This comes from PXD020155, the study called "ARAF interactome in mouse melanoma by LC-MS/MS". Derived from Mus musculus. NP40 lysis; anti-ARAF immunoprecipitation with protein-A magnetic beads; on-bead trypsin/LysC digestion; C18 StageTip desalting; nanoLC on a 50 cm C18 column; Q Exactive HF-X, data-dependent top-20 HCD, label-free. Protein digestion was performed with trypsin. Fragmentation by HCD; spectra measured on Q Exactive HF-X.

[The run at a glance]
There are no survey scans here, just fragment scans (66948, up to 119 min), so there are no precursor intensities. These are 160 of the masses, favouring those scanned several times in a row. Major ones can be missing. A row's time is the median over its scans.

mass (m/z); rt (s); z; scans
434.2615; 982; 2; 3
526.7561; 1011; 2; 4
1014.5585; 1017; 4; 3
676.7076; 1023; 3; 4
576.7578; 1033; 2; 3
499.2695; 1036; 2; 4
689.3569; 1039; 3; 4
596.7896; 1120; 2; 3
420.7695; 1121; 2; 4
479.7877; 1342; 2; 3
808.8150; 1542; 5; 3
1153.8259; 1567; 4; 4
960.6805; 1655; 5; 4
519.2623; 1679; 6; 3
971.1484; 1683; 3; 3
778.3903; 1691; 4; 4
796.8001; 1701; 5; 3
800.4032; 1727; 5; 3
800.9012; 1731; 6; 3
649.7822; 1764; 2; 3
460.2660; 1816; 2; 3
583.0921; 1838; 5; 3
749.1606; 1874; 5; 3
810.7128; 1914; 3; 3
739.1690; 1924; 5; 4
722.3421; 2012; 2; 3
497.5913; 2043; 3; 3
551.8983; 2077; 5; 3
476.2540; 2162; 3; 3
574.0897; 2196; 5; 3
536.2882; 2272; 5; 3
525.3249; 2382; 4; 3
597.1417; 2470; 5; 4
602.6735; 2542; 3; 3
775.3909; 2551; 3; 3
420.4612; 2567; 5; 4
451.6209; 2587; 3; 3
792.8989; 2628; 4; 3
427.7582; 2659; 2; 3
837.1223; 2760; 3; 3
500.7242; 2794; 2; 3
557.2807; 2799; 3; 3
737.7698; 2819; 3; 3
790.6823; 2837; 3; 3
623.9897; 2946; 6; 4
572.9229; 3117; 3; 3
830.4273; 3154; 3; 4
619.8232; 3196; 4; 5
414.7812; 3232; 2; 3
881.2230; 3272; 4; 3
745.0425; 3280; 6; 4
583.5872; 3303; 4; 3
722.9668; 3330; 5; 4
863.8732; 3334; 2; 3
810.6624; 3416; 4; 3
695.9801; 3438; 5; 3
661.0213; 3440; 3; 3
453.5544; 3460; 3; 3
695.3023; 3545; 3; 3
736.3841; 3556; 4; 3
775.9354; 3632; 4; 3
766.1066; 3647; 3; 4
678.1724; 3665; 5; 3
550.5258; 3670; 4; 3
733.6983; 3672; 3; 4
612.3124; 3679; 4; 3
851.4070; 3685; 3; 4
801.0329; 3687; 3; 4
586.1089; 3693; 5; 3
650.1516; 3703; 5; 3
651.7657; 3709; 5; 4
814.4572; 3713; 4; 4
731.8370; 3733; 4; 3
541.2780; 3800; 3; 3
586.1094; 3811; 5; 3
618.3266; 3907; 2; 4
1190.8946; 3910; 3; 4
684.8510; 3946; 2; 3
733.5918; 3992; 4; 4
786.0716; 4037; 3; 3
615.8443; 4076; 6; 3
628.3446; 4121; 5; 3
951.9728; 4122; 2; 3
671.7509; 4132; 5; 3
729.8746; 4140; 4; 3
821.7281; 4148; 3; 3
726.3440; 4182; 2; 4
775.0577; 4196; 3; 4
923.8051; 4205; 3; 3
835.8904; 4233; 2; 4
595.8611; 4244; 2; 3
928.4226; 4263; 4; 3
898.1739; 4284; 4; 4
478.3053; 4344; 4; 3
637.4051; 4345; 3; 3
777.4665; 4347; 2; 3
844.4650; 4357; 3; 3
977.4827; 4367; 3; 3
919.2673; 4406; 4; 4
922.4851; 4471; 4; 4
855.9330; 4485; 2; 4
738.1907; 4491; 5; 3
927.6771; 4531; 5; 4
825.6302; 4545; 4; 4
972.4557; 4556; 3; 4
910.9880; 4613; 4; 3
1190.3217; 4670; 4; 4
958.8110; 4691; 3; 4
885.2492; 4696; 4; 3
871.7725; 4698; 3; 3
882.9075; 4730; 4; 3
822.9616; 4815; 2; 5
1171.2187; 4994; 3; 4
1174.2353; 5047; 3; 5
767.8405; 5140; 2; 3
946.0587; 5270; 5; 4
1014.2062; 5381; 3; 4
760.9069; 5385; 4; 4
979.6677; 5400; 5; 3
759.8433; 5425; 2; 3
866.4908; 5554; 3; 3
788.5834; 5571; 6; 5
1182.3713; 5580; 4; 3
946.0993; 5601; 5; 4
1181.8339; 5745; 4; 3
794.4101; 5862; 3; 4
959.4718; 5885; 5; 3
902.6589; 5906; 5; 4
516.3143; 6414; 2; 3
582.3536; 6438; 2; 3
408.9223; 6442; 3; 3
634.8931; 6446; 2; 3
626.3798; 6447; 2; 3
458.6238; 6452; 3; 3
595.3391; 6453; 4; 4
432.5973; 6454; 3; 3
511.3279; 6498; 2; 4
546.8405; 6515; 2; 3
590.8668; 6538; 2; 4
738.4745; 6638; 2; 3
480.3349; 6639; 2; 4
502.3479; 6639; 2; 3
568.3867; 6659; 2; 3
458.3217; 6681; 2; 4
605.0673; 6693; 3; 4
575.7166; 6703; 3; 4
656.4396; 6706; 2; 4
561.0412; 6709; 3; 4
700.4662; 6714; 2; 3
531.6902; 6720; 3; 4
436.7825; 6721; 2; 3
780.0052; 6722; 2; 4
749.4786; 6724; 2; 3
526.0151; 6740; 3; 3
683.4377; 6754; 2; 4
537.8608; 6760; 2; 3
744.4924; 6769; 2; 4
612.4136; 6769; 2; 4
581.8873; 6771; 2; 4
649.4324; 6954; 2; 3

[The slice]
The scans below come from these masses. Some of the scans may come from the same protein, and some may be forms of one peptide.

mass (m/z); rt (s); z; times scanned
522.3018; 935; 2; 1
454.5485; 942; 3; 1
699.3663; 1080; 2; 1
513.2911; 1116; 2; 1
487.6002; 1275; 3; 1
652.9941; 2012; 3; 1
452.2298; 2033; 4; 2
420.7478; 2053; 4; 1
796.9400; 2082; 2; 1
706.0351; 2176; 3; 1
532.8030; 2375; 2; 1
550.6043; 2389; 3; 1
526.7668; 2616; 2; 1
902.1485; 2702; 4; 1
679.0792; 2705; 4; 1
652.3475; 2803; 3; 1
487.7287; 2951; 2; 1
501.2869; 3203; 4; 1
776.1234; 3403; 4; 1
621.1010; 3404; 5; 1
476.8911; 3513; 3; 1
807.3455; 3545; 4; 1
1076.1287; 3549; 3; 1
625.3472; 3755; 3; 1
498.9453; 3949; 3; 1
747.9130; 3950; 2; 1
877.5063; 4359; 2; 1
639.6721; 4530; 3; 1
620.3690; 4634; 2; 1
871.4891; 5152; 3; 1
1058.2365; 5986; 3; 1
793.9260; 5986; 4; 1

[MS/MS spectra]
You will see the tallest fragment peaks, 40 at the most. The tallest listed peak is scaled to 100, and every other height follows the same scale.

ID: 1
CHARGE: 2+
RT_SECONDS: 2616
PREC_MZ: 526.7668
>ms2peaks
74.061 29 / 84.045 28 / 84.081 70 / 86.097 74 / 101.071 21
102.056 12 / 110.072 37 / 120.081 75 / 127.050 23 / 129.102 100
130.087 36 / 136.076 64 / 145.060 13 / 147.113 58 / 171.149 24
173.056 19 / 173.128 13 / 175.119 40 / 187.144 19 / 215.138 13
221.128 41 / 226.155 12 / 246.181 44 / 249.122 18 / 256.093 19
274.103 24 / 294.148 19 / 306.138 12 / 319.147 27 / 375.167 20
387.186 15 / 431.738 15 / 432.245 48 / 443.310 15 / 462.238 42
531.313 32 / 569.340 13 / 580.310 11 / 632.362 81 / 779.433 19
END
Suggested sequence: GDTFTVGEVK, probability 0.99
Source protein: DNA topoisomerase 3-beta-1 (Top3b, Q9Z321)
Peaks accounted for: y1 at 147.113; y2 at 246.181; y4 at 432.245; y5 at 531.313; y6 at 632.362; y7 at 779.433; b2 at 173.056; b3 at 274.103; y1-H2O at 129.102; y1-NH3 at 130.087; y8-H2O^2+ at 431.738; b3-H2O at 256.093; a2 at 145.060; internal TVGE at 387.186; imm(T) at 74.061; imm(E-H2O) at 84.045; imm(K-NH3) at 84.081; imm(E) at 102.056; imm(F) at 120.081

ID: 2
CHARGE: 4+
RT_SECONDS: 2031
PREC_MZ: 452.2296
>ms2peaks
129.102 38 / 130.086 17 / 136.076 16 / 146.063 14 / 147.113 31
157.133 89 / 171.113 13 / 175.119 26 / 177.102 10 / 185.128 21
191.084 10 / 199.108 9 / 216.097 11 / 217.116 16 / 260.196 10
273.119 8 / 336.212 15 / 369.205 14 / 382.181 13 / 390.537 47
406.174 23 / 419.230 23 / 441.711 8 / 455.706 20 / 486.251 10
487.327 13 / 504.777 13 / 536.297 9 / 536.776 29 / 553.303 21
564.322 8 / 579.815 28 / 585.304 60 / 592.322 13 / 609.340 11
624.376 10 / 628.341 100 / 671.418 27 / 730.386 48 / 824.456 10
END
Suggested sequence: MSQGFPSERDPSALKR, probability 0.90
Source protein: Eukaryotic translation initiation factor 4 gamma 3 (Eif4g3, Q80XI3)
Peaks accounted for: y1 at 175.119; y4 at 487.327; y6 at 671.418; y6^2+ at 336.212; y9^2+ at 536.297; y10^2+ at 579.815; y11^2+ at 628.341; y11^3+ at 419.230; y13^2+ at 730.386; a2 at 191.084; internal SQG at 273.119

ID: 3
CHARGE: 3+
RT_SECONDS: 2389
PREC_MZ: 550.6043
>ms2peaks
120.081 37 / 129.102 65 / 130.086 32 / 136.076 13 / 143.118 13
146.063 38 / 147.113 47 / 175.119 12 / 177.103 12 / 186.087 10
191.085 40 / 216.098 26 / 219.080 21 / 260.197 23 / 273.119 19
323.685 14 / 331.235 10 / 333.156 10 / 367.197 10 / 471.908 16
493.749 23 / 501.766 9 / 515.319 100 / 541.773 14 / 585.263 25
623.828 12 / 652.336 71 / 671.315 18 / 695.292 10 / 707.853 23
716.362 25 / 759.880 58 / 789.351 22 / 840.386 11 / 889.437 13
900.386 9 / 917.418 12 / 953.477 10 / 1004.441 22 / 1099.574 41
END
Relative to scan 2, this peptide measures about 156.10 Da lighter. Moved by the same mass, divided by the ion's charge: scan 2's y4 to 331.235 (y3 here), y6 to 515.319 (y5 here), y10^2+ to 501.766 (y9^2+ here), y13^2+ to 652.336 (y12^2+ here).
Suggested sequence: MSQGFPSERDPSALK, probability 0.99
Source protein: Eukaryotic translation initiation factor 4 gamma 3 (Eif4g3, Q80XI3)
Peaks accounted for: y1 at 147.113; y2 at 260.197; y3 at 331.235; y5 at 515.319; y9^2+ at 501.766; y10 at 1099.574; y11^2+ at 623.828; y12^2+ at 652.336; y13^2+ at 716.362; y14^2+ at 759.880; b2 at 219.080; y1-H2O at 129.102; y1-NH3 at 130.086; y10-NH3^2+ at 541.773; y13-NH3^2+ at 707.853; a2 at 191.085; internal QG at 186.087; internal SQ at 216.098; internal SQG at 273.119; internal QGF at 333.156; internal PSERD at 585.263; imm(F) at 120.081

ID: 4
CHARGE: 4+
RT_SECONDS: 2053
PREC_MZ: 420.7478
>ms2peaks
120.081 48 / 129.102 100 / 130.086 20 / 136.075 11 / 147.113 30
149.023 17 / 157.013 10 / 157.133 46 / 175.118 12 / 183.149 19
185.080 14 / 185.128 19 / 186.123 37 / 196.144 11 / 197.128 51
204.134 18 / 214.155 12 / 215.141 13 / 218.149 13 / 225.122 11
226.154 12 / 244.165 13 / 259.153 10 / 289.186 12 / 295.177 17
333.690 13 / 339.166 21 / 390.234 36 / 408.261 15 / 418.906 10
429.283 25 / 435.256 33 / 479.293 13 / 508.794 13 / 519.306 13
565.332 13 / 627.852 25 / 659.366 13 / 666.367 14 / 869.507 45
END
Suggested sequence: QLALAEGKPIETPKGK, probability 0.90
Source protein: Methionine--tRNA ligase, cytoplasmic (Mars1, Q68FL6)
Peaks accounted for: y1 at 147.113; y2 at 204.134; y4 at 429.283; y4^2+ at 215.141; y6 at 659.366; y8 at 869.507; y8^2+ at 435.256; y12^2+ at 627.852; y12^3+ at 418.906; y1-H2O at 129.102; y1-NH3 at 130.086; y2-H2O at 186.123; y10-NH3^2+ at 519.306; b2-NH3 at 225.122; b3-H2O at 295.177; b4-H2O at 408.261; b5-H2O at 479.293; b13-NH3^2+ at 666.367; a2 at 214.155

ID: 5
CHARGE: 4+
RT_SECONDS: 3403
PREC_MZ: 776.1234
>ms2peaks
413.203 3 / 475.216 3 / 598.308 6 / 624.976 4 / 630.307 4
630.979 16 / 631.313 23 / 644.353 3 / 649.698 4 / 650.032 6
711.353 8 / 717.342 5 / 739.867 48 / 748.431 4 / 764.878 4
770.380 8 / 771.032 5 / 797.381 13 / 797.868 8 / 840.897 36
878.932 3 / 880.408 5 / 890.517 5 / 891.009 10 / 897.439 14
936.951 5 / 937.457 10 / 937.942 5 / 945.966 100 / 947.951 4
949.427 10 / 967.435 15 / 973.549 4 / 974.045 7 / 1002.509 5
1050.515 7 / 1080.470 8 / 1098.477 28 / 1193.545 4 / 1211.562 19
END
Suggested sequence: KDGESLSYSMLPLSDGPEGSHNRPQMIR, probability 0.90
Source protein: ZZ-type zinc finger-containing protein 3 (Zzz3, Q6KAQ7)
Peaks accounted for: y5 at 644.353; y10^2+ at 598.308; y13^2+ at 739.867; y14^2+ at 797.381; y16^2+ at 897.439; y17^2+ at 945.966; y17^3+ at 630.979; y18^2+ at 1002.509; b6 at 630.307; b7 at 717.342; b8 at 880.408; b9 at 967.435; b10 at 1098.477; b11 at 1211.562; b13^2+ at 711.353; b16^2+ at 840.897; y17-NH3^2+ at 937.457; b9-H2O at 949.427; b9-H2O^2+ at 475.216; b10-H2O at 1080.470; b11-H2O at 1193.545; internal PLSD at 413.203; y17^3+ isotope at 631.313

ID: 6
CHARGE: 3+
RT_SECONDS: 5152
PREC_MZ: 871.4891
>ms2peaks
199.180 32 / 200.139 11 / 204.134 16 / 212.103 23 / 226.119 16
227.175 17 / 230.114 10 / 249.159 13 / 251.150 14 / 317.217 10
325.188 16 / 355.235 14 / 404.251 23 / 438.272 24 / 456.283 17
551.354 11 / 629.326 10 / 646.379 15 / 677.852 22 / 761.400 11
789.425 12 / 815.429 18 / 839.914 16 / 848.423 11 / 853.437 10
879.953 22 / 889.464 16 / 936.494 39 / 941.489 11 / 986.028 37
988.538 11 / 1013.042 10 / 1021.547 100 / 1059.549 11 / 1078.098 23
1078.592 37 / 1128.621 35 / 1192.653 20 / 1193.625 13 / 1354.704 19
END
Suggested sequence: LLQTIAVLEAQRSQAVQDLESLGK via the M+2 peak, probability 0.99
Source protein: ZZ-type zinc finger-containing protein 3 (Zzz3, Q6KAQ7)
Peaks accounted for: y2 at 204.134; y3 at 317.217; y4 at 404.251; y6 at 646.379; y7 at 761.400; y8 at 889.464; y9 at 988.538; y10 at 1059.549; y15^2+ at 815.429; y16^2+ at 879.953; y17^2+ at 936.494; y18^2+ at 986.028; y19^2+ at 1021.547; y20^2+ at 1078.098; y21^2+ at 1128.621; y22^2+ at 1192.653; b2 at 227.175; b3 at 355.235; b4 at 456.283; y12-NH3^2+ at 629.326; y19-NH3^2+ at 1013.042; b4-H2O at 438.272; b5-H2O at 551.354; a2 at 199.180; internal QT-H2O at 212.103; internal QT at 230.114; y20^2+ isotope at 1078.592

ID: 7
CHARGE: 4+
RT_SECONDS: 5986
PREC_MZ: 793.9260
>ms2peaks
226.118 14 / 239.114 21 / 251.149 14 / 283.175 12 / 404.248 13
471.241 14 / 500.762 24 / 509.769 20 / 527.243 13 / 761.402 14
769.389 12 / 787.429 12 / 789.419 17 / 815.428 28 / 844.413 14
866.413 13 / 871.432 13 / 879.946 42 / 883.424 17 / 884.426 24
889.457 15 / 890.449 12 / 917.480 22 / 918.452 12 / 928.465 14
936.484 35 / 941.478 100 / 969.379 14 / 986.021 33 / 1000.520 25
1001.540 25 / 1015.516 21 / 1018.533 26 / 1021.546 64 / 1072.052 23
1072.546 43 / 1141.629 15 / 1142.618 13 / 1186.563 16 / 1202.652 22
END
Suggested sequence: DYQRLLQTIAVLEAQRSQAVQDLESLGK, probability 0.90
Source protein: ZZ-type zinc finger-containing protein 3 (Zzz3, Q6KAQ7)
Peaks accounted for: y4 at 404.248; y7 at 761.402; y8 at 889.457; y15^2+ at 815.428; y16^2+ at 879.946; y17^2+ at 936.484; y18^2+ at 986.021; y19^2+ at 1021.546; b6 at 789.419; b7 at 917.480; b8 at 1018.533; b8^2+ at 509.769; b10 at 1202.652; b20^2+ at 1142.618; y16-NH3^2+ at 871.432; b8-H2O at 1000.520; b8-H2O^2+ at 500.762

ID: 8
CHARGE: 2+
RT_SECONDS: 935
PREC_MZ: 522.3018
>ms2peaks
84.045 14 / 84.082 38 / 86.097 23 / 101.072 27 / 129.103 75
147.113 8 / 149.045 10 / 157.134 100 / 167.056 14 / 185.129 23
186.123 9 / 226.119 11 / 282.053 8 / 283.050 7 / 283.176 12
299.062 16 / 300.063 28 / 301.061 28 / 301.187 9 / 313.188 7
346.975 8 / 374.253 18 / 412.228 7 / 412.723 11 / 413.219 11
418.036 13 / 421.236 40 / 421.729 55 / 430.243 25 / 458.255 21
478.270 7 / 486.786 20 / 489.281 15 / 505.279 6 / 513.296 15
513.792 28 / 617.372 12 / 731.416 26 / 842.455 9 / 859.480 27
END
Suggested sequence: AIQNKDRAK, probability 0.99
Source protein: SERPINE1 mRNA-binding protein 1 (Serbp1, Q9CY58)
Peaks accounted for: y1 at 147.113; y3 at 374.253; y4 at 489.281; y5 at 617.372; y6 at 731.416; y7 at 859.480; y7^2+ at 430.243; y8^2+ at 486.786; b2 at 185.129; b3 at 313.188; y1-H2O at 129.103; y7-NH3 at 842.455; y7-H2O^2+ at 421.236; y7-NH3^2+ at 421.729; y8-NH3^2+ at 478.270; a2 at 157.134; parent-H2O^2+ at 513.296; parent-NH3^2+ at 513.792; imm(Q-NH3) at 84.045; imm(K-NH3) at 84.082; imm(L/I) at 86.097; imm(Q) at 101.072

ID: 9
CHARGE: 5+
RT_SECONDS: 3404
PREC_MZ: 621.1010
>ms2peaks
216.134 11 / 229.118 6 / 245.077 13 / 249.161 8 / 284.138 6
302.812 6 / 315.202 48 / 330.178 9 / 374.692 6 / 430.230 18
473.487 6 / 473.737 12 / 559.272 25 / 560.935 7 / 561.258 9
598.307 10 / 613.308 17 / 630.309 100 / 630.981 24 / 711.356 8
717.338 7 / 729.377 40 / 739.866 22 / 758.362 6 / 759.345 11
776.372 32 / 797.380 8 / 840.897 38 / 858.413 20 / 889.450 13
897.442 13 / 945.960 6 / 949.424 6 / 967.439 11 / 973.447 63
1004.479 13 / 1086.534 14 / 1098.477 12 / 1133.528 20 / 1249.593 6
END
Same neutral mass as scan 5, in a different charge state and at about the same time. Recurring here: that scan's b13^2+, b16^2+, y10^2+, y13^2+, y14^2+, y16^2+, y17^2+ and y17^3+.
Suggested sequence: KDGESLSYSMLPLSDGPEGSHNRPQMIR, probability 0.90
Source protein: ZZ-type zinc finger-containing protein 3 (Zzz3, Q6KAQ7)
Peaks accounted for: y10^2+ at 598.307; y13^2+ at 739.866; y14^2+ at 797.380; y15^3+ at 560.935; y16^2+ at 897.442; y17^2+ at 945.960; y17^3+ at 630.981; b6 at 630.309; b7 at 717.338; b9 at 967.439; b10 at 1098.477; b13^2+ at 711.356; b16^2+ at 840.897; b9-H2O at 949.424; b19-H2O^2+ at 973.447; a2 at 216.134
Probably co-isolated: SKNPWYIDEVAEDPAK (3+, m/z 621.30): y3 at 315.202; b3 at 330.178; y4 at 430.230; y5 at 559.272; b5 at 613.308; y7 at 729.377; b6 at 776.372; b8 at 1004.479; y10 at 1086.534; b9 at 1133.528; y11 at 1249.593

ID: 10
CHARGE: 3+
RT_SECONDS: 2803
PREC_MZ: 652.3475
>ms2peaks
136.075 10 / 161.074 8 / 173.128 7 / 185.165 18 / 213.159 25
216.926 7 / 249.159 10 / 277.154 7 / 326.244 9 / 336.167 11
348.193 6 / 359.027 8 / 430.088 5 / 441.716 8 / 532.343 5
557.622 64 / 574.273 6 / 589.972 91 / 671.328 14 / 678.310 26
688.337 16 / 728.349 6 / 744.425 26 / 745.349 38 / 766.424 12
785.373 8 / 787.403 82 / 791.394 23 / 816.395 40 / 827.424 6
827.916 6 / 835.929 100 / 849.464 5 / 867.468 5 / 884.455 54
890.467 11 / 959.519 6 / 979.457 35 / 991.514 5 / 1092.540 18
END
Suggested sequence: RFSVYITESQPDLSGKK, probability 0.90
Source protein: Translation initiation factor eIF2B subunit alpha (Eif2b1, Q99LC8)
Peaks accounted for: y5 at 532.343; y7 at 744.425; y9 at 959.519; b6 at 766.424; b7 at 867.468; b7-H2O at 849.464; imm(Y) at 136.075
Probably co-isolated: LVIYAGPNTNSR (2+, m/z 652.85): b2 at 213.159; b3 at 326.244; y6 at 688.337; y8 at 816.395; y9 at 979.457; y10 at 1092.540

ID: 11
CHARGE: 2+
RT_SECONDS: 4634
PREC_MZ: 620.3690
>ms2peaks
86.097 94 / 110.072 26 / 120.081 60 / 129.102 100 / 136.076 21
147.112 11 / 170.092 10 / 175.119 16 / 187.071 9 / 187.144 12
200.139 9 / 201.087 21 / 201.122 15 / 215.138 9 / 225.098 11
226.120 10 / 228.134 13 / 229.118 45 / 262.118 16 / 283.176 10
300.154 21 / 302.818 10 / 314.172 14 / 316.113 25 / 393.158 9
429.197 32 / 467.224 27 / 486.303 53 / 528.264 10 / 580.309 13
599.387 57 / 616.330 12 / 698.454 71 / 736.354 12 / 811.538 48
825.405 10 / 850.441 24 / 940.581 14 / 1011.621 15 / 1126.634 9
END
Suggested sequence: IDAELVLPTIR, probability 0.99
Source protein: DNA topoisomerase 3-beta-1 (Top3b, Q9Z321)
Peaks accounted for: y1 at 175.119; y4 at 486.303; y5 at 599.387; y6 at 698.454; y7 at 811.538; y8 at 940.581; y9 at 1011.621; y10 at 1126.634; b2 at 229.118; b3 at 300.154; b4 at 429.197; a2 at 201.122; internal DA at 187.071; internal TI-CO at 187.144; internal AE at 201.087; internal TI at 215.138; internal AEL at 314.172; internal DAE at 316.113; imm(L/I) at 86.097
Probably co-isolated: HSLEISSALNMFNIAPHGPDISK (4+, m/z 620.32): y1 at 147.112; b2 at 225.098; b4 at 467.224; b5 at 580.309; y6 at 616.330; b8 at 825.405; y8 at 850.441

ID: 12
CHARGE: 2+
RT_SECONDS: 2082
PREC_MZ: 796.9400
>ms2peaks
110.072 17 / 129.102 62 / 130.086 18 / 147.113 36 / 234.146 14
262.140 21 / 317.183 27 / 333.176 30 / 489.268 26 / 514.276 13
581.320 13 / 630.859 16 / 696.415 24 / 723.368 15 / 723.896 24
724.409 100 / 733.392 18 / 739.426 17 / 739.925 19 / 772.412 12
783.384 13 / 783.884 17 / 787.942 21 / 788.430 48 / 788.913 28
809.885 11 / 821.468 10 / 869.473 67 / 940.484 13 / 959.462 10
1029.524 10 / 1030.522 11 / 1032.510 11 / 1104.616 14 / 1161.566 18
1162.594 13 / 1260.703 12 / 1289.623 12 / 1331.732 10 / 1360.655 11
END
Suggested sequence: DRKNPLPPSVGVADK, probability 0.99
Source protein: SERPINE1 mRNA-binding protein 1 (Serbp1, Q9CY58)
Peaks accounted for: y1 at 147.113; y2 at 262.140; y3 at 333.176; y5 at 489.268; y8 at 772.412; y9 at 869.473; y14^2+ at 739.426; b4 at 514.276; b6 at 724.409; b7 at 821.468; b10 at 1104.616; b11^2+ at 581.320; b12 at 1260.703; b12^2+ at 630.859; b13 at 1331.732; b14^2+ at 723.896; y1-H2O at 129.102; y1-NH3 at 130.086; a6 at 696.415; parent-H2O^2+ at 787.942; parent-NH3^2+ at 788.430; y14^2+ isotope at 739.925

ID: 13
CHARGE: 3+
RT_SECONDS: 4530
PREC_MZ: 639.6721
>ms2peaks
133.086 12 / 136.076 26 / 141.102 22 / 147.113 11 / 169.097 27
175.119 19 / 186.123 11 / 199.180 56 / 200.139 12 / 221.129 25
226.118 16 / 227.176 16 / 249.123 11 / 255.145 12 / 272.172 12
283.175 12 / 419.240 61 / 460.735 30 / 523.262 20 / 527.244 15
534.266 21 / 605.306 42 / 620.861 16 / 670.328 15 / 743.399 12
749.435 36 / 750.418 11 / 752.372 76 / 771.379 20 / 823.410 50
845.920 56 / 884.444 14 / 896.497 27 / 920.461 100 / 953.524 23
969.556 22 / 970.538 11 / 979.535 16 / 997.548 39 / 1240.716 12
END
Suggested sequence: ILPRGPDFTPAFADFPR, probability 0.99
Source protein: Eukaryotic translation initiation factor 4 gamma 3 (Eif4g3, Q80XI3)
Peaks accounted for: y1 at 175.119; y2 at 272.172; y3 at 419.240; y4 at 534.266; y5 at 605.306; y6 at 752.372; y7 at 823.410; y8 at 920.461; y8^2+ at 460.735; y15^2+ at 845.920; b2 at 227.176; b7 at 749.435; b8 at 896.497; b9 at 997.548; y2-NH3 at 255.145; b9-H2O at 979.535; a2 at 199.180; a9 at 969.556; internal PA-CO at 141.102; internal PA at 169.097; internal FT-CO at 221.129; internal FT at 249.123; internal PRGPD at 523.262; internal PRGPDF at 670.328

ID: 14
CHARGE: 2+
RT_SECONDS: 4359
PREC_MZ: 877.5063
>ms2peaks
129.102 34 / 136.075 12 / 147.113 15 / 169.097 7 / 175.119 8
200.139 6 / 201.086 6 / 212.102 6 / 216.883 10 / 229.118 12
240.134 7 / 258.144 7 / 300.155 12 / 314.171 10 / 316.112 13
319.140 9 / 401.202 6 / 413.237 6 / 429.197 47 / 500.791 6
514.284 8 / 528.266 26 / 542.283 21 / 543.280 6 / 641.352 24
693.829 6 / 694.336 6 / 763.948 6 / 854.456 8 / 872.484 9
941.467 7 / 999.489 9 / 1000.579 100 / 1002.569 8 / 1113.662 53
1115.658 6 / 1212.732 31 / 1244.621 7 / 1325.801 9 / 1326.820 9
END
Relative to scan 11, the neutral mass is about 514.27 Da heavier. Recurring here: that scan's b2, b3 and b4. Moved by the same mass: that scan's y4 to 1000.579 (y9 here), y5 to 1113.662 (y10 here), y6 to 1212.732 (y11 here), y7 to 1325.801 (y12 here).
Suggested sequence: IDAELVLPTIRSAVEK, probability 0.90
Source protein: DNA topoisomerase 3-beta-1 (Top3b, Q9Z321)
Peaks accounted for: y1 at 147.113; y9 at 1000.579; y9^2+ at 500.791; y10 at 1113.662; y11 at 1212.732; y12 at 1325.801; b2 at 229.118; b3 at 300.155; b4 at 429.197; b5 at 542.283; b6 at 641.352; y1-H2O at 129.102; y2-H2O at 258.144; a4 at 401.202; a5 at 514.284; internal AE at 201.086; internal AEL at 314.171; internal DAE at 316.112; internal AELV at 413.237

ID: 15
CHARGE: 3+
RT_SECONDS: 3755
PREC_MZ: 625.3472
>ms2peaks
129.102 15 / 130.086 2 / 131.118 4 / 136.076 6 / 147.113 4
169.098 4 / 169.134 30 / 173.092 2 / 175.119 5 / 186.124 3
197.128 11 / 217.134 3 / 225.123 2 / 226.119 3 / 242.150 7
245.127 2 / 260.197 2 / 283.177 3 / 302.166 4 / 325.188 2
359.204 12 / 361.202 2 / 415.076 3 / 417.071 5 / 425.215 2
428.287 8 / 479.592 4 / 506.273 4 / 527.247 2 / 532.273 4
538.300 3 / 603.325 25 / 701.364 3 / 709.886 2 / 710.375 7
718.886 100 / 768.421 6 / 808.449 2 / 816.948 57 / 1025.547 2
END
Suggested sequence: AGIPVPGRTPNLYIYSR, probability 0.99
Source protein: ZZ-type zinc finger-containing protein 3 (Zzz3, Q6KAQ7)
Peaks accounted for: y1 at 175.119; y3 at 425.215; y4 at 538.300; y5 at 701.364; y8 at 1025.547; y12^2+ at 718.886; y13^2+ at 768.421; y14^2+ at 816.948; b3 at 242.150; y2-NH3 at 245.127; y12-H2O^2+ at 709.886; y12-NH3^2+ at 710.375; internal PV-CO at 169.134; internal PV at 197.128; internal PNL at 325.188; internal YIYS at 527.247; imm(Y) at 136.076

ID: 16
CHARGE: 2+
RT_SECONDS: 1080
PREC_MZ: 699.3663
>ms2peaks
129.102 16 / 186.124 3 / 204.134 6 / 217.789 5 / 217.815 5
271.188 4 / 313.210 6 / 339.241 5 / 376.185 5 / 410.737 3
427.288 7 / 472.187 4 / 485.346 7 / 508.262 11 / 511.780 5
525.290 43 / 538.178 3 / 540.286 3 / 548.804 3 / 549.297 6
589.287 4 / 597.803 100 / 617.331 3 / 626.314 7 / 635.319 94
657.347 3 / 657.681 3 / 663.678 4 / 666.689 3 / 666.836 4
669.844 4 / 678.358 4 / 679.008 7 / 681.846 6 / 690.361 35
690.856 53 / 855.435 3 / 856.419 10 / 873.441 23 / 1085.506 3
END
Suggested sequence: RRPDQQLQGDGK, probability 0.99
Source protein: SERPINE1 mRNA-binding protein 1 (Serbp1, Q9CY58)
Peaks accounted for: y2 at 204.134; y4 at 376.185; y6 at 617.331; y8 at 873.441; b2 at 313.210; b4 at 525.290; b8^2+ at 511.780; b9^2+ at 540.286; b10^2+ at 597.803; b11^2+ at 626.314; y1-H2O at 129.102; y2-H2O at 186.124; y8-H2O at 855.435; y8-NH3 at 856.419; b4-NH3 at 508.262; b10-NH3^2+ at 589.287; parent-H2O^2+ at 690.361; parent-NH3^2+ at 690.856

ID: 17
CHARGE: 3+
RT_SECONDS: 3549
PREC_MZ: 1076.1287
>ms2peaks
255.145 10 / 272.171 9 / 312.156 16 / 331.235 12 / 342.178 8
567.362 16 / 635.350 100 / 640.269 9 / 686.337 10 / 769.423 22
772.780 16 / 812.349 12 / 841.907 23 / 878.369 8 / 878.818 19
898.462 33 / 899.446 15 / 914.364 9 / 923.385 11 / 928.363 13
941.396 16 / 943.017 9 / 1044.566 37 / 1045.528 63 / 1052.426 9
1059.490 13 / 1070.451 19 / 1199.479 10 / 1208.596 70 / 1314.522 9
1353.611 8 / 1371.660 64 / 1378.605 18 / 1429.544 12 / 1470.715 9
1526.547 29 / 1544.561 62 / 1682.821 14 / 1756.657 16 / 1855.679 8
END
Suggested sequence: ESASQHTAEEEDDDPDVYYFESDHVALK, probability 0.99
Source protein: ZZ-type zinc finger-containing protein 3 (Zzz3, Q6KAQ7)
Peaks accounted for: y3 at 331.235; y5 at 567.362; y7 at 769.423; y8 at 898.462; y9 at 1045.528; y10 at 1208.596; y11 at 1371.660; y11^2+ at 686.337; y12 at 1470.715; y14 at 1682.821; y14^2+ at 841.907; b6 at 640.269; b8 at 812.349; b9 at 941.396; b10 at 1070.451; b11 at 1199.479; b12 at 1314.522; b13 at 1429.544; b14 at 1544.561; b14^2+ at 772.780; b16 at 1756.657; b16^2+ at 878.818; b17 at 1855.679; b17^2+ at 928.363; b9-H2O at 923.385; b10-H2O at 1052.426; b14-H2O at 1526.547; internal PDV at 312.156

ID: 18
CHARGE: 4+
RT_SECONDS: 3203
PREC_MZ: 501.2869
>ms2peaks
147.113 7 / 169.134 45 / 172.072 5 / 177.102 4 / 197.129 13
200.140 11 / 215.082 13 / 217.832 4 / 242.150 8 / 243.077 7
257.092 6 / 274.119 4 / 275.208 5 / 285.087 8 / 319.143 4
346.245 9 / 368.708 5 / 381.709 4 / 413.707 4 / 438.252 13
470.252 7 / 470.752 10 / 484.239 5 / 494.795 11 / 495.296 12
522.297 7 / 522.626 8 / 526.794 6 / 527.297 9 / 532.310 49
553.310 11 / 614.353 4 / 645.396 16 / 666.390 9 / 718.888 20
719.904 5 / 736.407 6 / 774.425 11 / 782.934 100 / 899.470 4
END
Compared with scan 15, this peptide measures about 128.10 Da heavier. The peaks in common include that scan's b3. Moved by the same mass, divided by the ion's charge: that scan's y3 to 553.310 (y4 here), y4 to 666.390 (y5 here), y12^2+ to 782.934 (y13^2+ here).
Suggested sequence: AGIPVPGRTPNLYIYSRK, probability 0.90
Source protein: ZZ-type zinc finger-containing protein 3 (Zzz3, Q6KAQ7)
Peaks accounted for: y1 at 147.113; y4 at 553.310; y5 at 666.390; y13^2+ at 782.934; y13^3+ at 522.297; b3 at 242.150; y13-NH3^2+ at 774.425

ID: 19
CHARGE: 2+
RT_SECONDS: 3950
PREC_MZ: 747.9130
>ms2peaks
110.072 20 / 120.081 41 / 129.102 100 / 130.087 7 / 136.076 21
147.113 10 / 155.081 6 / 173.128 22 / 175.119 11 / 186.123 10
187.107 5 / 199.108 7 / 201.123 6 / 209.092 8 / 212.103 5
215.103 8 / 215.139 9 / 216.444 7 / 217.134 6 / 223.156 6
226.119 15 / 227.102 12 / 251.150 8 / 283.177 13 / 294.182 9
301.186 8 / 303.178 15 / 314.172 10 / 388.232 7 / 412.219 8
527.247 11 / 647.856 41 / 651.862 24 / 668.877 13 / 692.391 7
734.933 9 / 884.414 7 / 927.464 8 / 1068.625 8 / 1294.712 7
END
Suggested sequence: SLPEYKELLQFK, probability 0.90
Source protein: ZZ-type zinc finger-containing protein 3 (Zzz3, Q6KAQ7)
Peaks accounted for: y1 at 147.113; y2 at 294.182; y8 at 1068.625; y10 at 1294.712; y10^2+ at 647.856; b2 at 201.123; y1-H2O at 129.102; y1-NH3 at 130.087; a2 at 173.128; imm(F) at 120.081; imm(Y) at 136.076

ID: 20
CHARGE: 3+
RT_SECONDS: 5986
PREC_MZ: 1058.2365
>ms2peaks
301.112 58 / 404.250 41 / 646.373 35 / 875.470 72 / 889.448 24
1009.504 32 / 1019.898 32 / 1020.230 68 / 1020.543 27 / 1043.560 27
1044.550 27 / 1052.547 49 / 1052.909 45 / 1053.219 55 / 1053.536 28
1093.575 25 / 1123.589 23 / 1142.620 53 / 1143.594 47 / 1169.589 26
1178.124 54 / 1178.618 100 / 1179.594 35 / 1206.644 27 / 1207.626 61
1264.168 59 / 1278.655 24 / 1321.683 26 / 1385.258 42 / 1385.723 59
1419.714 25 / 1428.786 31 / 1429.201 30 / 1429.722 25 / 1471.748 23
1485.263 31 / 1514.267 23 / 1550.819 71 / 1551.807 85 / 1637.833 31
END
Same neutral mass as scan 7, in a different charge state and at about the same time. Recurring here: scan 7's b20^2+, y4 and y8.
Suggested sequence: DYQRLLQTIAVLEAQRSQAVQDLESLGK, probability 0.60
Source protein: ZZ-type zinc finger-containing protein 3 (Zzz3, Q6KAQ7), if the peptide is right
Peaks accounted for: y4 at 404.250; y6 at 646.373; y8 at 889.448; b20^2+ at 1142.620; b21^2+ at 1206.644; b22^2+ at 1264.168; b26^2+ at 1485.263; y11-H2O at 1169.589; b25-H2O^2+ at 1419.714; parent-NH3^3+ at 1052.547

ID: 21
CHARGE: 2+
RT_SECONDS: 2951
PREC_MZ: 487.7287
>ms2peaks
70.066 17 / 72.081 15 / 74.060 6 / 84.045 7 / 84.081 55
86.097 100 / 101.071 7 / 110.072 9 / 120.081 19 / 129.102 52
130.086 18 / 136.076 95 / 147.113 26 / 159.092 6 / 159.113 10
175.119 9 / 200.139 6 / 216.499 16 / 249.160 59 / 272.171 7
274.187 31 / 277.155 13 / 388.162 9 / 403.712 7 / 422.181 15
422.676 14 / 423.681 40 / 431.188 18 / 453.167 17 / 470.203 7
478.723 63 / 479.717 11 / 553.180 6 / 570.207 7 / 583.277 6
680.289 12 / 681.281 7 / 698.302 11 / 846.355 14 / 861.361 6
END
Suggested sequence: LYDIDVAK + a calcium ion in place of two protons (+37.947 Da) (site open), probability 0.90
Source protein: Large ribosomal subunit protein uL23 (Rpl23a, P62751)
Peaks accounted for: y1 at 147.113; y5 at 583.277; y6 at 698.302; y7 at 861.361; y7^2+ at 431.188; b2 at 277.155; y1-H2O at 129.102; y1-NH3 at 130.086; y2-H2O at 200.139; y4-NH3 at 453.167; y6-H2O at 680.289; y6-NH3 at 681.281; y7-H2O^2+ at 422.181; y7-NH3^2+ at 422.676; a2 at 249.160; parent-H2O^2+ at 478.723; imm(V) at 72.081; imm(K-NH3) at 84.081; imm(L/I) at 86.097; imm(Y) at 136.076

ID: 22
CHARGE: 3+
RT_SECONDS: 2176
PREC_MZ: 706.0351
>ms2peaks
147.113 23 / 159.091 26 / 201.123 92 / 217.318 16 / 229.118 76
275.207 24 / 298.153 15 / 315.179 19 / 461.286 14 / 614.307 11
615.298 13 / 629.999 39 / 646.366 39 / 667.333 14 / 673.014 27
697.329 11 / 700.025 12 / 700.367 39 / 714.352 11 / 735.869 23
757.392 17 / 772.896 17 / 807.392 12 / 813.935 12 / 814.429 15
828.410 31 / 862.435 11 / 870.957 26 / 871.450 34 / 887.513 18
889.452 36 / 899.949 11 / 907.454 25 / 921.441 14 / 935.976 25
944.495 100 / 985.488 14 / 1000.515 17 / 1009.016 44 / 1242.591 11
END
Suggested sequence: VEFNIRKPNEGADGQWKK, probability 0.99
Source protein: SERPINE1 mRNA-binding protein 1 (Serbp1, Q9CY58)
Peaks accounted for: y1 at 147.113; y2 at 275.207; y3 at 461.286; y5 at 646.366; y8 at 889.452; y11^2+ at 615.298; y13^2+ at 757.392; y14^2+ at 813.935; y15^2+ at 870.957; y16^2+ at 944.495; y16^3+ at 629.999; y17^2+ at 1009.016; y17^3+ at 673.014; b2 at 229.118; b7 at 887.513; b13^2+ at 735.869; b15^2+ at 828.410; b16^2+ at 921.441; b17^2+ at 985.488; y16-NH3^2+ at 935.976; a2 at 201.123; parent-H2O^3+ at 700.025; internal WK at 315.179; imm(W) at 159.091; y14^2+ isotope at 814.429

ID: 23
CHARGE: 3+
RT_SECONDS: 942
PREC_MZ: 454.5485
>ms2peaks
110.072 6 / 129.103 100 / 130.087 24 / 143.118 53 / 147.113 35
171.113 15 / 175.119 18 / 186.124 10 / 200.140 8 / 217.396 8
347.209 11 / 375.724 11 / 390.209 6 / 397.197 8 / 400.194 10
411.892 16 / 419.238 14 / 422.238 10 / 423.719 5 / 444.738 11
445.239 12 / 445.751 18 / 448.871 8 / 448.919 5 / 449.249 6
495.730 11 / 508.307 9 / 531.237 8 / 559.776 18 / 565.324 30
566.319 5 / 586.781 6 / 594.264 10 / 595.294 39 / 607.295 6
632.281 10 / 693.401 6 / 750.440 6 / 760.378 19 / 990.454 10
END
Suggested sequence: REFDRHSGSDR, probability 0.60
Source protein: SERPINE1 mRNA-binding protein 1 (Serbp1, Q9CY58), if the peptide is right
Peaks accounted for: y1 at 175.119; b10^2+ at 594.264; parent-NH3^3+ at 448.871; imm(H) at 110.072

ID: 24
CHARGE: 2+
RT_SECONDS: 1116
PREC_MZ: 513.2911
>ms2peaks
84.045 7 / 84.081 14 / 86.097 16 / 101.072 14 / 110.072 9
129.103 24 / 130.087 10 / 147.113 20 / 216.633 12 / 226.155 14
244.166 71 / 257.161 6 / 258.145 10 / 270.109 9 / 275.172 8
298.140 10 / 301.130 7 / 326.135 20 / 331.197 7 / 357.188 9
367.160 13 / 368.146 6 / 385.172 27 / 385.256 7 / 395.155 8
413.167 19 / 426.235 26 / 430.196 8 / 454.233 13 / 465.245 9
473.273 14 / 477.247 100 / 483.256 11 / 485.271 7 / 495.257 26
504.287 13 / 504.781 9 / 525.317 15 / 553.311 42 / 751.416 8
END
Suggested sequence: RAEPVPTQK, probability 0.99
Source protein: ZZ-type zinc finger-containing protein 3 (Zzz3, Q6KAQ7)
Peaks accounted for: y1 at 147.113; y2 at 275.172; y4 at 473.273; b3 at 357.188; b4 at 454.233; b5 at 553.311; b7 at 751.416; y1-H2O at 129.103; y1-NH3 at 130.087; y2-H2O at 257.161; y2-NH3 at 258.145; y8-H2O^2+ at 426.235; a5 at 525.317; parent-H2O^2+ at 504.287; parent-NH3^2+ at 504.781; internal AEP at 298.140; imm(E-H2O) at 84.045; imm(K-NH3) at 84.081; imm(Q) at 101.072

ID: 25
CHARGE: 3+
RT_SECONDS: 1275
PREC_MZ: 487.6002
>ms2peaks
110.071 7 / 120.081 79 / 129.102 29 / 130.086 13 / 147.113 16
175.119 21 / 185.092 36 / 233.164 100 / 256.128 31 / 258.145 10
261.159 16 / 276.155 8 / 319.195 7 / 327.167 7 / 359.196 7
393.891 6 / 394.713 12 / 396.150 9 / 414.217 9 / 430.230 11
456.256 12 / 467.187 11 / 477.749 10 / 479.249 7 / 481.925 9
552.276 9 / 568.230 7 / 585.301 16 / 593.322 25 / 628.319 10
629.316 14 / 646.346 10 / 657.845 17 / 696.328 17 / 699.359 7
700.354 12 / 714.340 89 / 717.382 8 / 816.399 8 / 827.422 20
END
Suggested sequence: ERRFEKPLEEK, probability 0.60
Source protein: SERPINE1 mRNA-binding protein 1 (Serbp1, Q9CY58), if the peptide is right
Peaks accounted for: y1 at 147.113; y2 at 276.155; b9^2+ at 593.322; b10^2+ at 657.845; y1-H2O at 129.102; y1-NH3 at 130.086; y2-H2O at 258.145; b5-H2O at 700.354; parent-NH3^3+ at 481.925; imm(F) at 120.081

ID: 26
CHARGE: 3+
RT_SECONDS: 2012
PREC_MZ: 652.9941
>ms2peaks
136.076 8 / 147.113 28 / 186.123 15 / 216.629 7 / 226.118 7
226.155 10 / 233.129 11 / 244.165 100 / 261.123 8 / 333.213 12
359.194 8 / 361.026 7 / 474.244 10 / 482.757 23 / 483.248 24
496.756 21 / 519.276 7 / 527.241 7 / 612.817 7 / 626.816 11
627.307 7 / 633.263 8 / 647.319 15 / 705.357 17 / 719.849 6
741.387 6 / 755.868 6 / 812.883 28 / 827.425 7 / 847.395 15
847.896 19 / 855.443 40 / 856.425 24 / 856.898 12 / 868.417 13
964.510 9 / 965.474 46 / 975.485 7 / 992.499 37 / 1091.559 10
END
Suggested sequence: GSLRQQANHPYWADSVK, probability 0.99
Source protein: DNA topoisomerase 3-beta-1 (Top3b, Q9Z321)
Peaks accounted for: y1 at 147.113; y3 at 333.213; y5 at 519.276; y6 at 705.357; y7 at 868.417; y8 at 965.474; b8 at 855.443; b9 at 992.499; b9^2+ at 496.756; b11^2+ at 626.816; b12^2+ at 719.849; b14^2+ at 812.883; b9-NH3 at 975.485; b15-H2O^2+ at 847.395; b15-NH3^2+ at 847.896; a9 at 964.510; parent-NH3^3+ at 647.319; internal PY-CO at 233.129; internal PY at 261.123; internal PYWAD at 633.263; imm(Y) at 136.076

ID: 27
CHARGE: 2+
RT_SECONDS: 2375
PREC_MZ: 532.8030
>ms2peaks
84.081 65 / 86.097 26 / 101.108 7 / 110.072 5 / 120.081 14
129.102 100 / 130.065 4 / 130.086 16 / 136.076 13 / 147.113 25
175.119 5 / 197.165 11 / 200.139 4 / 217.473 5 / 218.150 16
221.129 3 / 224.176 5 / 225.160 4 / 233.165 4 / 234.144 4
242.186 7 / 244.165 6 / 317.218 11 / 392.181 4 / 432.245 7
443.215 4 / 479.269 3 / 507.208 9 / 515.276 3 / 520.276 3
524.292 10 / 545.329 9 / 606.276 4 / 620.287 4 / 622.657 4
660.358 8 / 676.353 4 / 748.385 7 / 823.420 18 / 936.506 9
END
Suggested sequence: KLYDIDVAK, probability 0.99
Source protein: Large ribosomal subunit protein uL23 (Rpl23a, P62751)
Peaks accounted for: y1 at 147.113; y2 at 218.150; y3 at 317.218; y4 at 432.245; y5 at 545.329; y6 at 660.358; y7 at 823.420; y8 at 936.506; b2 at 242.186; b4 at 520.276; b6 at 748.385; y1-H2O at 129.102; y1-NH3 at 130.086; y2-H2O at 200.139; b2-H2O at 224.176; b2-NH3 at 225.160; a1 at 101.108; parent-NH3^2+ at 524.292; internal LYD at 392.181; internal DIDV at 443.215; internal YDID at 507.208; imm(K-NH3) at 84.081; imm(L/I) at 86.097; imm(Y) at 136.076

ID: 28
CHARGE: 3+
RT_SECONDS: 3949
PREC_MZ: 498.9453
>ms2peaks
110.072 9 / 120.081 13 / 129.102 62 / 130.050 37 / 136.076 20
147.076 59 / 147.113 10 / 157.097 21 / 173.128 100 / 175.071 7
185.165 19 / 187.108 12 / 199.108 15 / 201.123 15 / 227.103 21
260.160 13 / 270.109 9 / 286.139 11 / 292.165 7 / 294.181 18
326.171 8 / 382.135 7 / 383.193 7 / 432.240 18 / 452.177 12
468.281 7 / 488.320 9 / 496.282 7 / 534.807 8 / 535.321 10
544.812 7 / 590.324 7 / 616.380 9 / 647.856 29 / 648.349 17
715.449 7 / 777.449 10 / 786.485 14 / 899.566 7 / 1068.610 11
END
Same neutral mass as scan 19, in a different charge state and at about the same time. The peaks in common include scan 19's b2, y1, y2, y8 and y10^2+.
Suggested sequence: SLPEYKELLQFK, probability 0.99
Source protein: ZZ-type zinc finger-containing protein 3 (Zzz3, Q6KAQ7)
Peaks accounted for: y1 at 147.113; y2 at 294.181; y4 at 535.321; y6 at 777.449; y8 at 1068.610; y8^2+ at 534.807; y10^2+ at 647.856; y10^3+ at 432.240; b2 at 201.123; y1-H2O at 129.102; y9-H2O^2+ at 590.324; a2 at 173.128; imm(F) at 120.081; imm(Y) at 136.076

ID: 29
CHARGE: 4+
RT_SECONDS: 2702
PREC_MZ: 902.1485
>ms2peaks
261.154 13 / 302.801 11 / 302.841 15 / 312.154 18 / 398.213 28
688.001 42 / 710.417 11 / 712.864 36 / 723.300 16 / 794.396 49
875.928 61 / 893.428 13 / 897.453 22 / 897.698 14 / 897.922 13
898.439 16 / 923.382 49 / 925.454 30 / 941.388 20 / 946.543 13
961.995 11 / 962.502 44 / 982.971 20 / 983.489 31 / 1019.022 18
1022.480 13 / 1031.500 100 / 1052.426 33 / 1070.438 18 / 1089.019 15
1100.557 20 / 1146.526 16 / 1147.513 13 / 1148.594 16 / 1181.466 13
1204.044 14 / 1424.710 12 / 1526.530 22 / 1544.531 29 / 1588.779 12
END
Relative to scan 17, this peptide measures about 379.20 Da heavier. The peaks in common include scan 17's b9 and b10. Moved by the same mass, divided by the ion's charge: scan 17's y5 to 946.543 (y8 here), y9 to 1424.710 (y12 here), y11^2+ to 875.928 (y14^2+ here), y14^2+ to 1031.500 (y17^2+ here).
Suggested sequence: ESASQHTAEEEDDDPDVYYFESDHVALKHNK, probability 0.90
Source protein: ZZ-type zinc finger-containing protein 3 (Zzz3, Q6KAQ7)
Peaks accounted for: y2 at 261.154; y3 at 398.213; y6 at 710.417; y8 at 946.543; y12 at 1424.710; y12^2+ at 712.864; y13^2+ at 794.396; y14^2+ at 875.928; y15^2+ at 925.454; y16^2+ at 982.971; y17^2+ at 1031.500; y17^3+ at 688.001; y18^2+ at 1089.019; y19^2+ at 1146.526; y20^2+ at 1204.044; b9 at 941.388; b10 at 1070.438; y17-H2O^2+ at 1022.480; b7-H2O at 723.300; b9-H2O at 923.382; b10-H2O at 1052.426; b11-H2O at 1181.466; b14-H2O at 1526.530; internal PDV at 312.154

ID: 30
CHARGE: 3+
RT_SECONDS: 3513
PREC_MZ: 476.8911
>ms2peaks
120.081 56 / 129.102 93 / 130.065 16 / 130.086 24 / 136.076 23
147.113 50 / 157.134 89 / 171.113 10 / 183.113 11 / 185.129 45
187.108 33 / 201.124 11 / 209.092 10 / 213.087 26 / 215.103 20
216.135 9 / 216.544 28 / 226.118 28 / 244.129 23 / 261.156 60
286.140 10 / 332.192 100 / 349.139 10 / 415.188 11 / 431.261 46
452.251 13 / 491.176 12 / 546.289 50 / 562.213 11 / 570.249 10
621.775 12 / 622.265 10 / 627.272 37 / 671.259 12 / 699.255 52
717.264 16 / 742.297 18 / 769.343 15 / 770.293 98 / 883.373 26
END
Suggested sequence: LAPDYDALDVANK with an aluminium ion in place of three protons (+23.958 Da); the site is not settled, probability 0.90
Source protein: Large ribosomal subunit protein uL23 (Rpl23a, P62751)
Peaks accounted for: y1 at 147.113; y2 at 261.156; y3 at 332.192; y4 at 431.261; y4^2+ at 216.135; y5 at 546.289; b2 at 185.129; b6 at 699.255; b7 at 770.293; b8 at 883.373; y1-H2O at 129.102; y1-NH3 at 130.086; y2-NH3 at 244.129; a2 at 157.134; a6 at 671.259; a7 at 742.297; internal VA at 171.113; internal DV-CO at 187.108; internal DV at 215.103; internal DVA at 286.140; imm(Y) at 136.076

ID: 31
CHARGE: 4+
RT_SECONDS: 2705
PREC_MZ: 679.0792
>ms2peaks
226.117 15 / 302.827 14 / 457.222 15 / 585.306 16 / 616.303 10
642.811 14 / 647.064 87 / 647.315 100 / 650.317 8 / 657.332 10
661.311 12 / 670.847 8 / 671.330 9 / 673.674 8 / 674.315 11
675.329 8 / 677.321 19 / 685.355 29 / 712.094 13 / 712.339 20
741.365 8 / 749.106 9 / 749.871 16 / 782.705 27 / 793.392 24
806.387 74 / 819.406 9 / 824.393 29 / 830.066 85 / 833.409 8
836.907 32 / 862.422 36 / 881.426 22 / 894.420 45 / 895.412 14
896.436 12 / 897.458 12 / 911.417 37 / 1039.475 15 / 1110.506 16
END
Suggested sequence: AGPAASRESVDSSEAEERSLQHMLR, probability 0.99
Source protein: RIKEN cDNA 5031439G07 gene (5031439G07Rik, B1APX2)
Peaks accounted for: y11^2+ at 685.355; y12^2+ at 749.871; y13^2+ at 793.392; y14^2+ at 836.907; y15^2+ at 894.420; y20^3+ at 782.705; y21^3+ at 806.387; y22^3+ at 830.066; y23^3+ at 862.422; y23^4+ at 647.064; y24^3+ at 881.426; b3 at 226.117; b20^3+ at 677.321; y12-NH3^2+ at 741.365; b12-H2O at 1110.506; y23^4+ isotope at 647.315

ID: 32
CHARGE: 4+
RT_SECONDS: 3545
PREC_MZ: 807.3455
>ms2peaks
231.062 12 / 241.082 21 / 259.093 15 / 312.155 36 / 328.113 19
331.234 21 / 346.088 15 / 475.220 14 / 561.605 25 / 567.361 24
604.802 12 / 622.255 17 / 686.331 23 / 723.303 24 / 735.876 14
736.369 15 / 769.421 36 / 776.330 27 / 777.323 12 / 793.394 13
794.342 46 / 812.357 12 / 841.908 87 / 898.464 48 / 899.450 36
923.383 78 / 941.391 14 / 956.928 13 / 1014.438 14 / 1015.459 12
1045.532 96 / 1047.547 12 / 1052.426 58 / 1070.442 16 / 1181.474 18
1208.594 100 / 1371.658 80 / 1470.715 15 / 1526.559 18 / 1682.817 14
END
Same neutral mass as scan 17, in a different charge state and at about the same time. Recurring here: scan 17's y8, y9, y10, y11, y11^2+, y12, y14 and y14^2+.
Suggested sequence: ESASQHTAEEEDDDPDVYYFESDHVALK, probability 0.99
Source protein: ZZ-type zinc finger-containing protein 3 (Zzz3, Q6KAQ7)
Peaks accounted for: y3 at 331.234; y5 at 567.361; y7 at 769.421; y8 at 898.464; y9 at 1045.532; y10 at 1208.594; y10^2+ at 604.802; y11 at 1371.658; y11^2+ at 686.331; y12 at 1470.715; y12^2+ at 735.876; y13^2+ at 793.394; y14 at 1682.817; y14^2+ at 841.908; y14^3+ at 561.605; y16^2+ at 956.928; y17^2+ at 1014.438; b8 at 812.357; b9 at 941.391; b10 at 1070.442; b6-H2O at 622.255; b7-H2O at 723.303; b8-H2O at 794.342; b9-H2O at 923.383; b10-H2O at 1052.426; b11-H2O at 1181.474; b14-H2O at 1526.559; internal DD at 231.062; internal EE-H2O at 241.082; internal EE at 259.093; internal PDV at 312.155; internal DDP at 328.113; internal DDD at 346.088; internal PDVY at 475.220

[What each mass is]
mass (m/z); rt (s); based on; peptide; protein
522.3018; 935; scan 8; AIQNKDRAK; Serbp1
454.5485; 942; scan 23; REFDRHSGSDR (uncertain); Serbp1, if the peptide is right
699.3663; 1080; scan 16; RRPDQQLQGDGK; Serbp1
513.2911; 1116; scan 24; RAEPVPTQK; Zzz3
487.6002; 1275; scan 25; ERRFEKPLEEK (uncertain); Serbp1, if the peptide is right
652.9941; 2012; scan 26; GSLRQQANHPYWADSVK; Top3b
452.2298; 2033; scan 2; MSQGFPSERDPSALKR; Eif4g3
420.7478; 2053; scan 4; QLALAEGKPIETPKGK; Mars1
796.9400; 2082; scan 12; DRKNPLPPSVGVADK; Serbp1
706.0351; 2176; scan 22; VEFNIRKPNEGADGQWKK; Serbp1
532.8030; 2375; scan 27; KLYDIDVAK; Rpl23a
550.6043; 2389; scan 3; MSQGFPSERDPSALK; Eif4g3
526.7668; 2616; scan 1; GDTFTVGEVK; Top3b
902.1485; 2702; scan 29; ESASQHTAEEEDDDPDVYYFESDHVALKHNK; Zzz3
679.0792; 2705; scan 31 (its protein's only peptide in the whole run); AGPAASRESVDSSEAEERSLQHMLR; RIKEN cDNA 5031439G07 gene (B1APX2) (rests on one peptide)
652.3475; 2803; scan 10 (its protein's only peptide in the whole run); RFSVYITESQPDLSGKK; Eif2b1 (rests on one peptide)
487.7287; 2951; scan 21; LYDIDVAK with a calcium ion in place of two protons (+37.947 Da); the site is not settled; Rpl23a
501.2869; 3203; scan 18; AGIPVPGRTPNLYIYSRK; Zzz3
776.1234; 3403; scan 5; KDGESLSYSMLPLSDGPEGSHNRPQMIR; Zzz3
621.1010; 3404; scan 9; KDGESLSYSMLPLSDGPEGSHNRPQMIR; Zzz3
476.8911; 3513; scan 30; LAPDYDALDVANK with an aluminium ion in place of three protons (+23.958 Da); the site is not settled; Rpl23a
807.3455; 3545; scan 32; ESASQHTAEEEDDDPDVYYFESDHVALK; Zzz3
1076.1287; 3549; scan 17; ESASQHTAEEEDDDPDVYYFESDHVALK; Zzz3
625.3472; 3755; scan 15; AGIPVPGRTPNLYIYSR; Zzz3
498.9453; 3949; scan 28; SLPEYKELLQFK; Zzz3
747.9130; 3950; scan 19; SLPEYKELLQFK; Zzz3
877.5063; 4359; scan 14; IDAELVLPTIRSAVEK; Top3b
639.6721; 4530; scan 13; ILPRGPDFTPAFADFPR; Eif4g3
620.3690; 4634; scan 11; IDAELVLPTIR; Top3b
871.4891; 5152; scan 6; LLQTIAVLEAQRSQAVQDLESLGK via the M+2 peak; Zzz3
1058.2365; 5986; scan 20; DYQRLLQTIAVLEAQRSQAVQDLESLGK (uncertain); Zzz3, if the peptide is right
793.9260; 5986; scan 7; DYQRLLQTIAVLEAQRSQAVQDLESLGK; Zzz3

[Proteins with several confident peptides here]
- Scans 1, 11, 14 and 26: 4 peptides of DNA topoisomerase 3-beta-1 (Top3b, Q9Z321). These scans cover residues 352-368, 473-482 and 551-566 of its 862 residues.
- Scans 2, 3 and 13: 3 peptides of Eukaryotic translation initiation factor 4 gamma 3 (Eif4g3, Q80XI3). These scans cover residues 543-558 and 665-681 of its 1579 residues.
- Scans 5, 6, 7, 9, 15, 17, 18, 19, 24, 28, 29 and 32: 9 peptides of ZZ-type zinc finger-containing protein 3 (Zzz3, Q6KAQ7). These scans cover residues 60-68, 478-536, 619-646, 716-733 and 795-806 of its 910 residues. Scan 20 may belong here too.
- Scans 8, 12, 16 and 22: 4 peptides of SERPINE1 mRNA-binding protein 1 (Serbp1, Q9CY58). These scans cover residues 77-91, 111-122 and 294-320 of its 407 residues. Scans 23 and 25 may belong here too.
- Scans 21, 27 and 30: 3 peptides of Large ribosomal subunit protein uL23 (Rpl23a, P62751). These scans cover residues 115-123 and 140-152 of its 156 residues.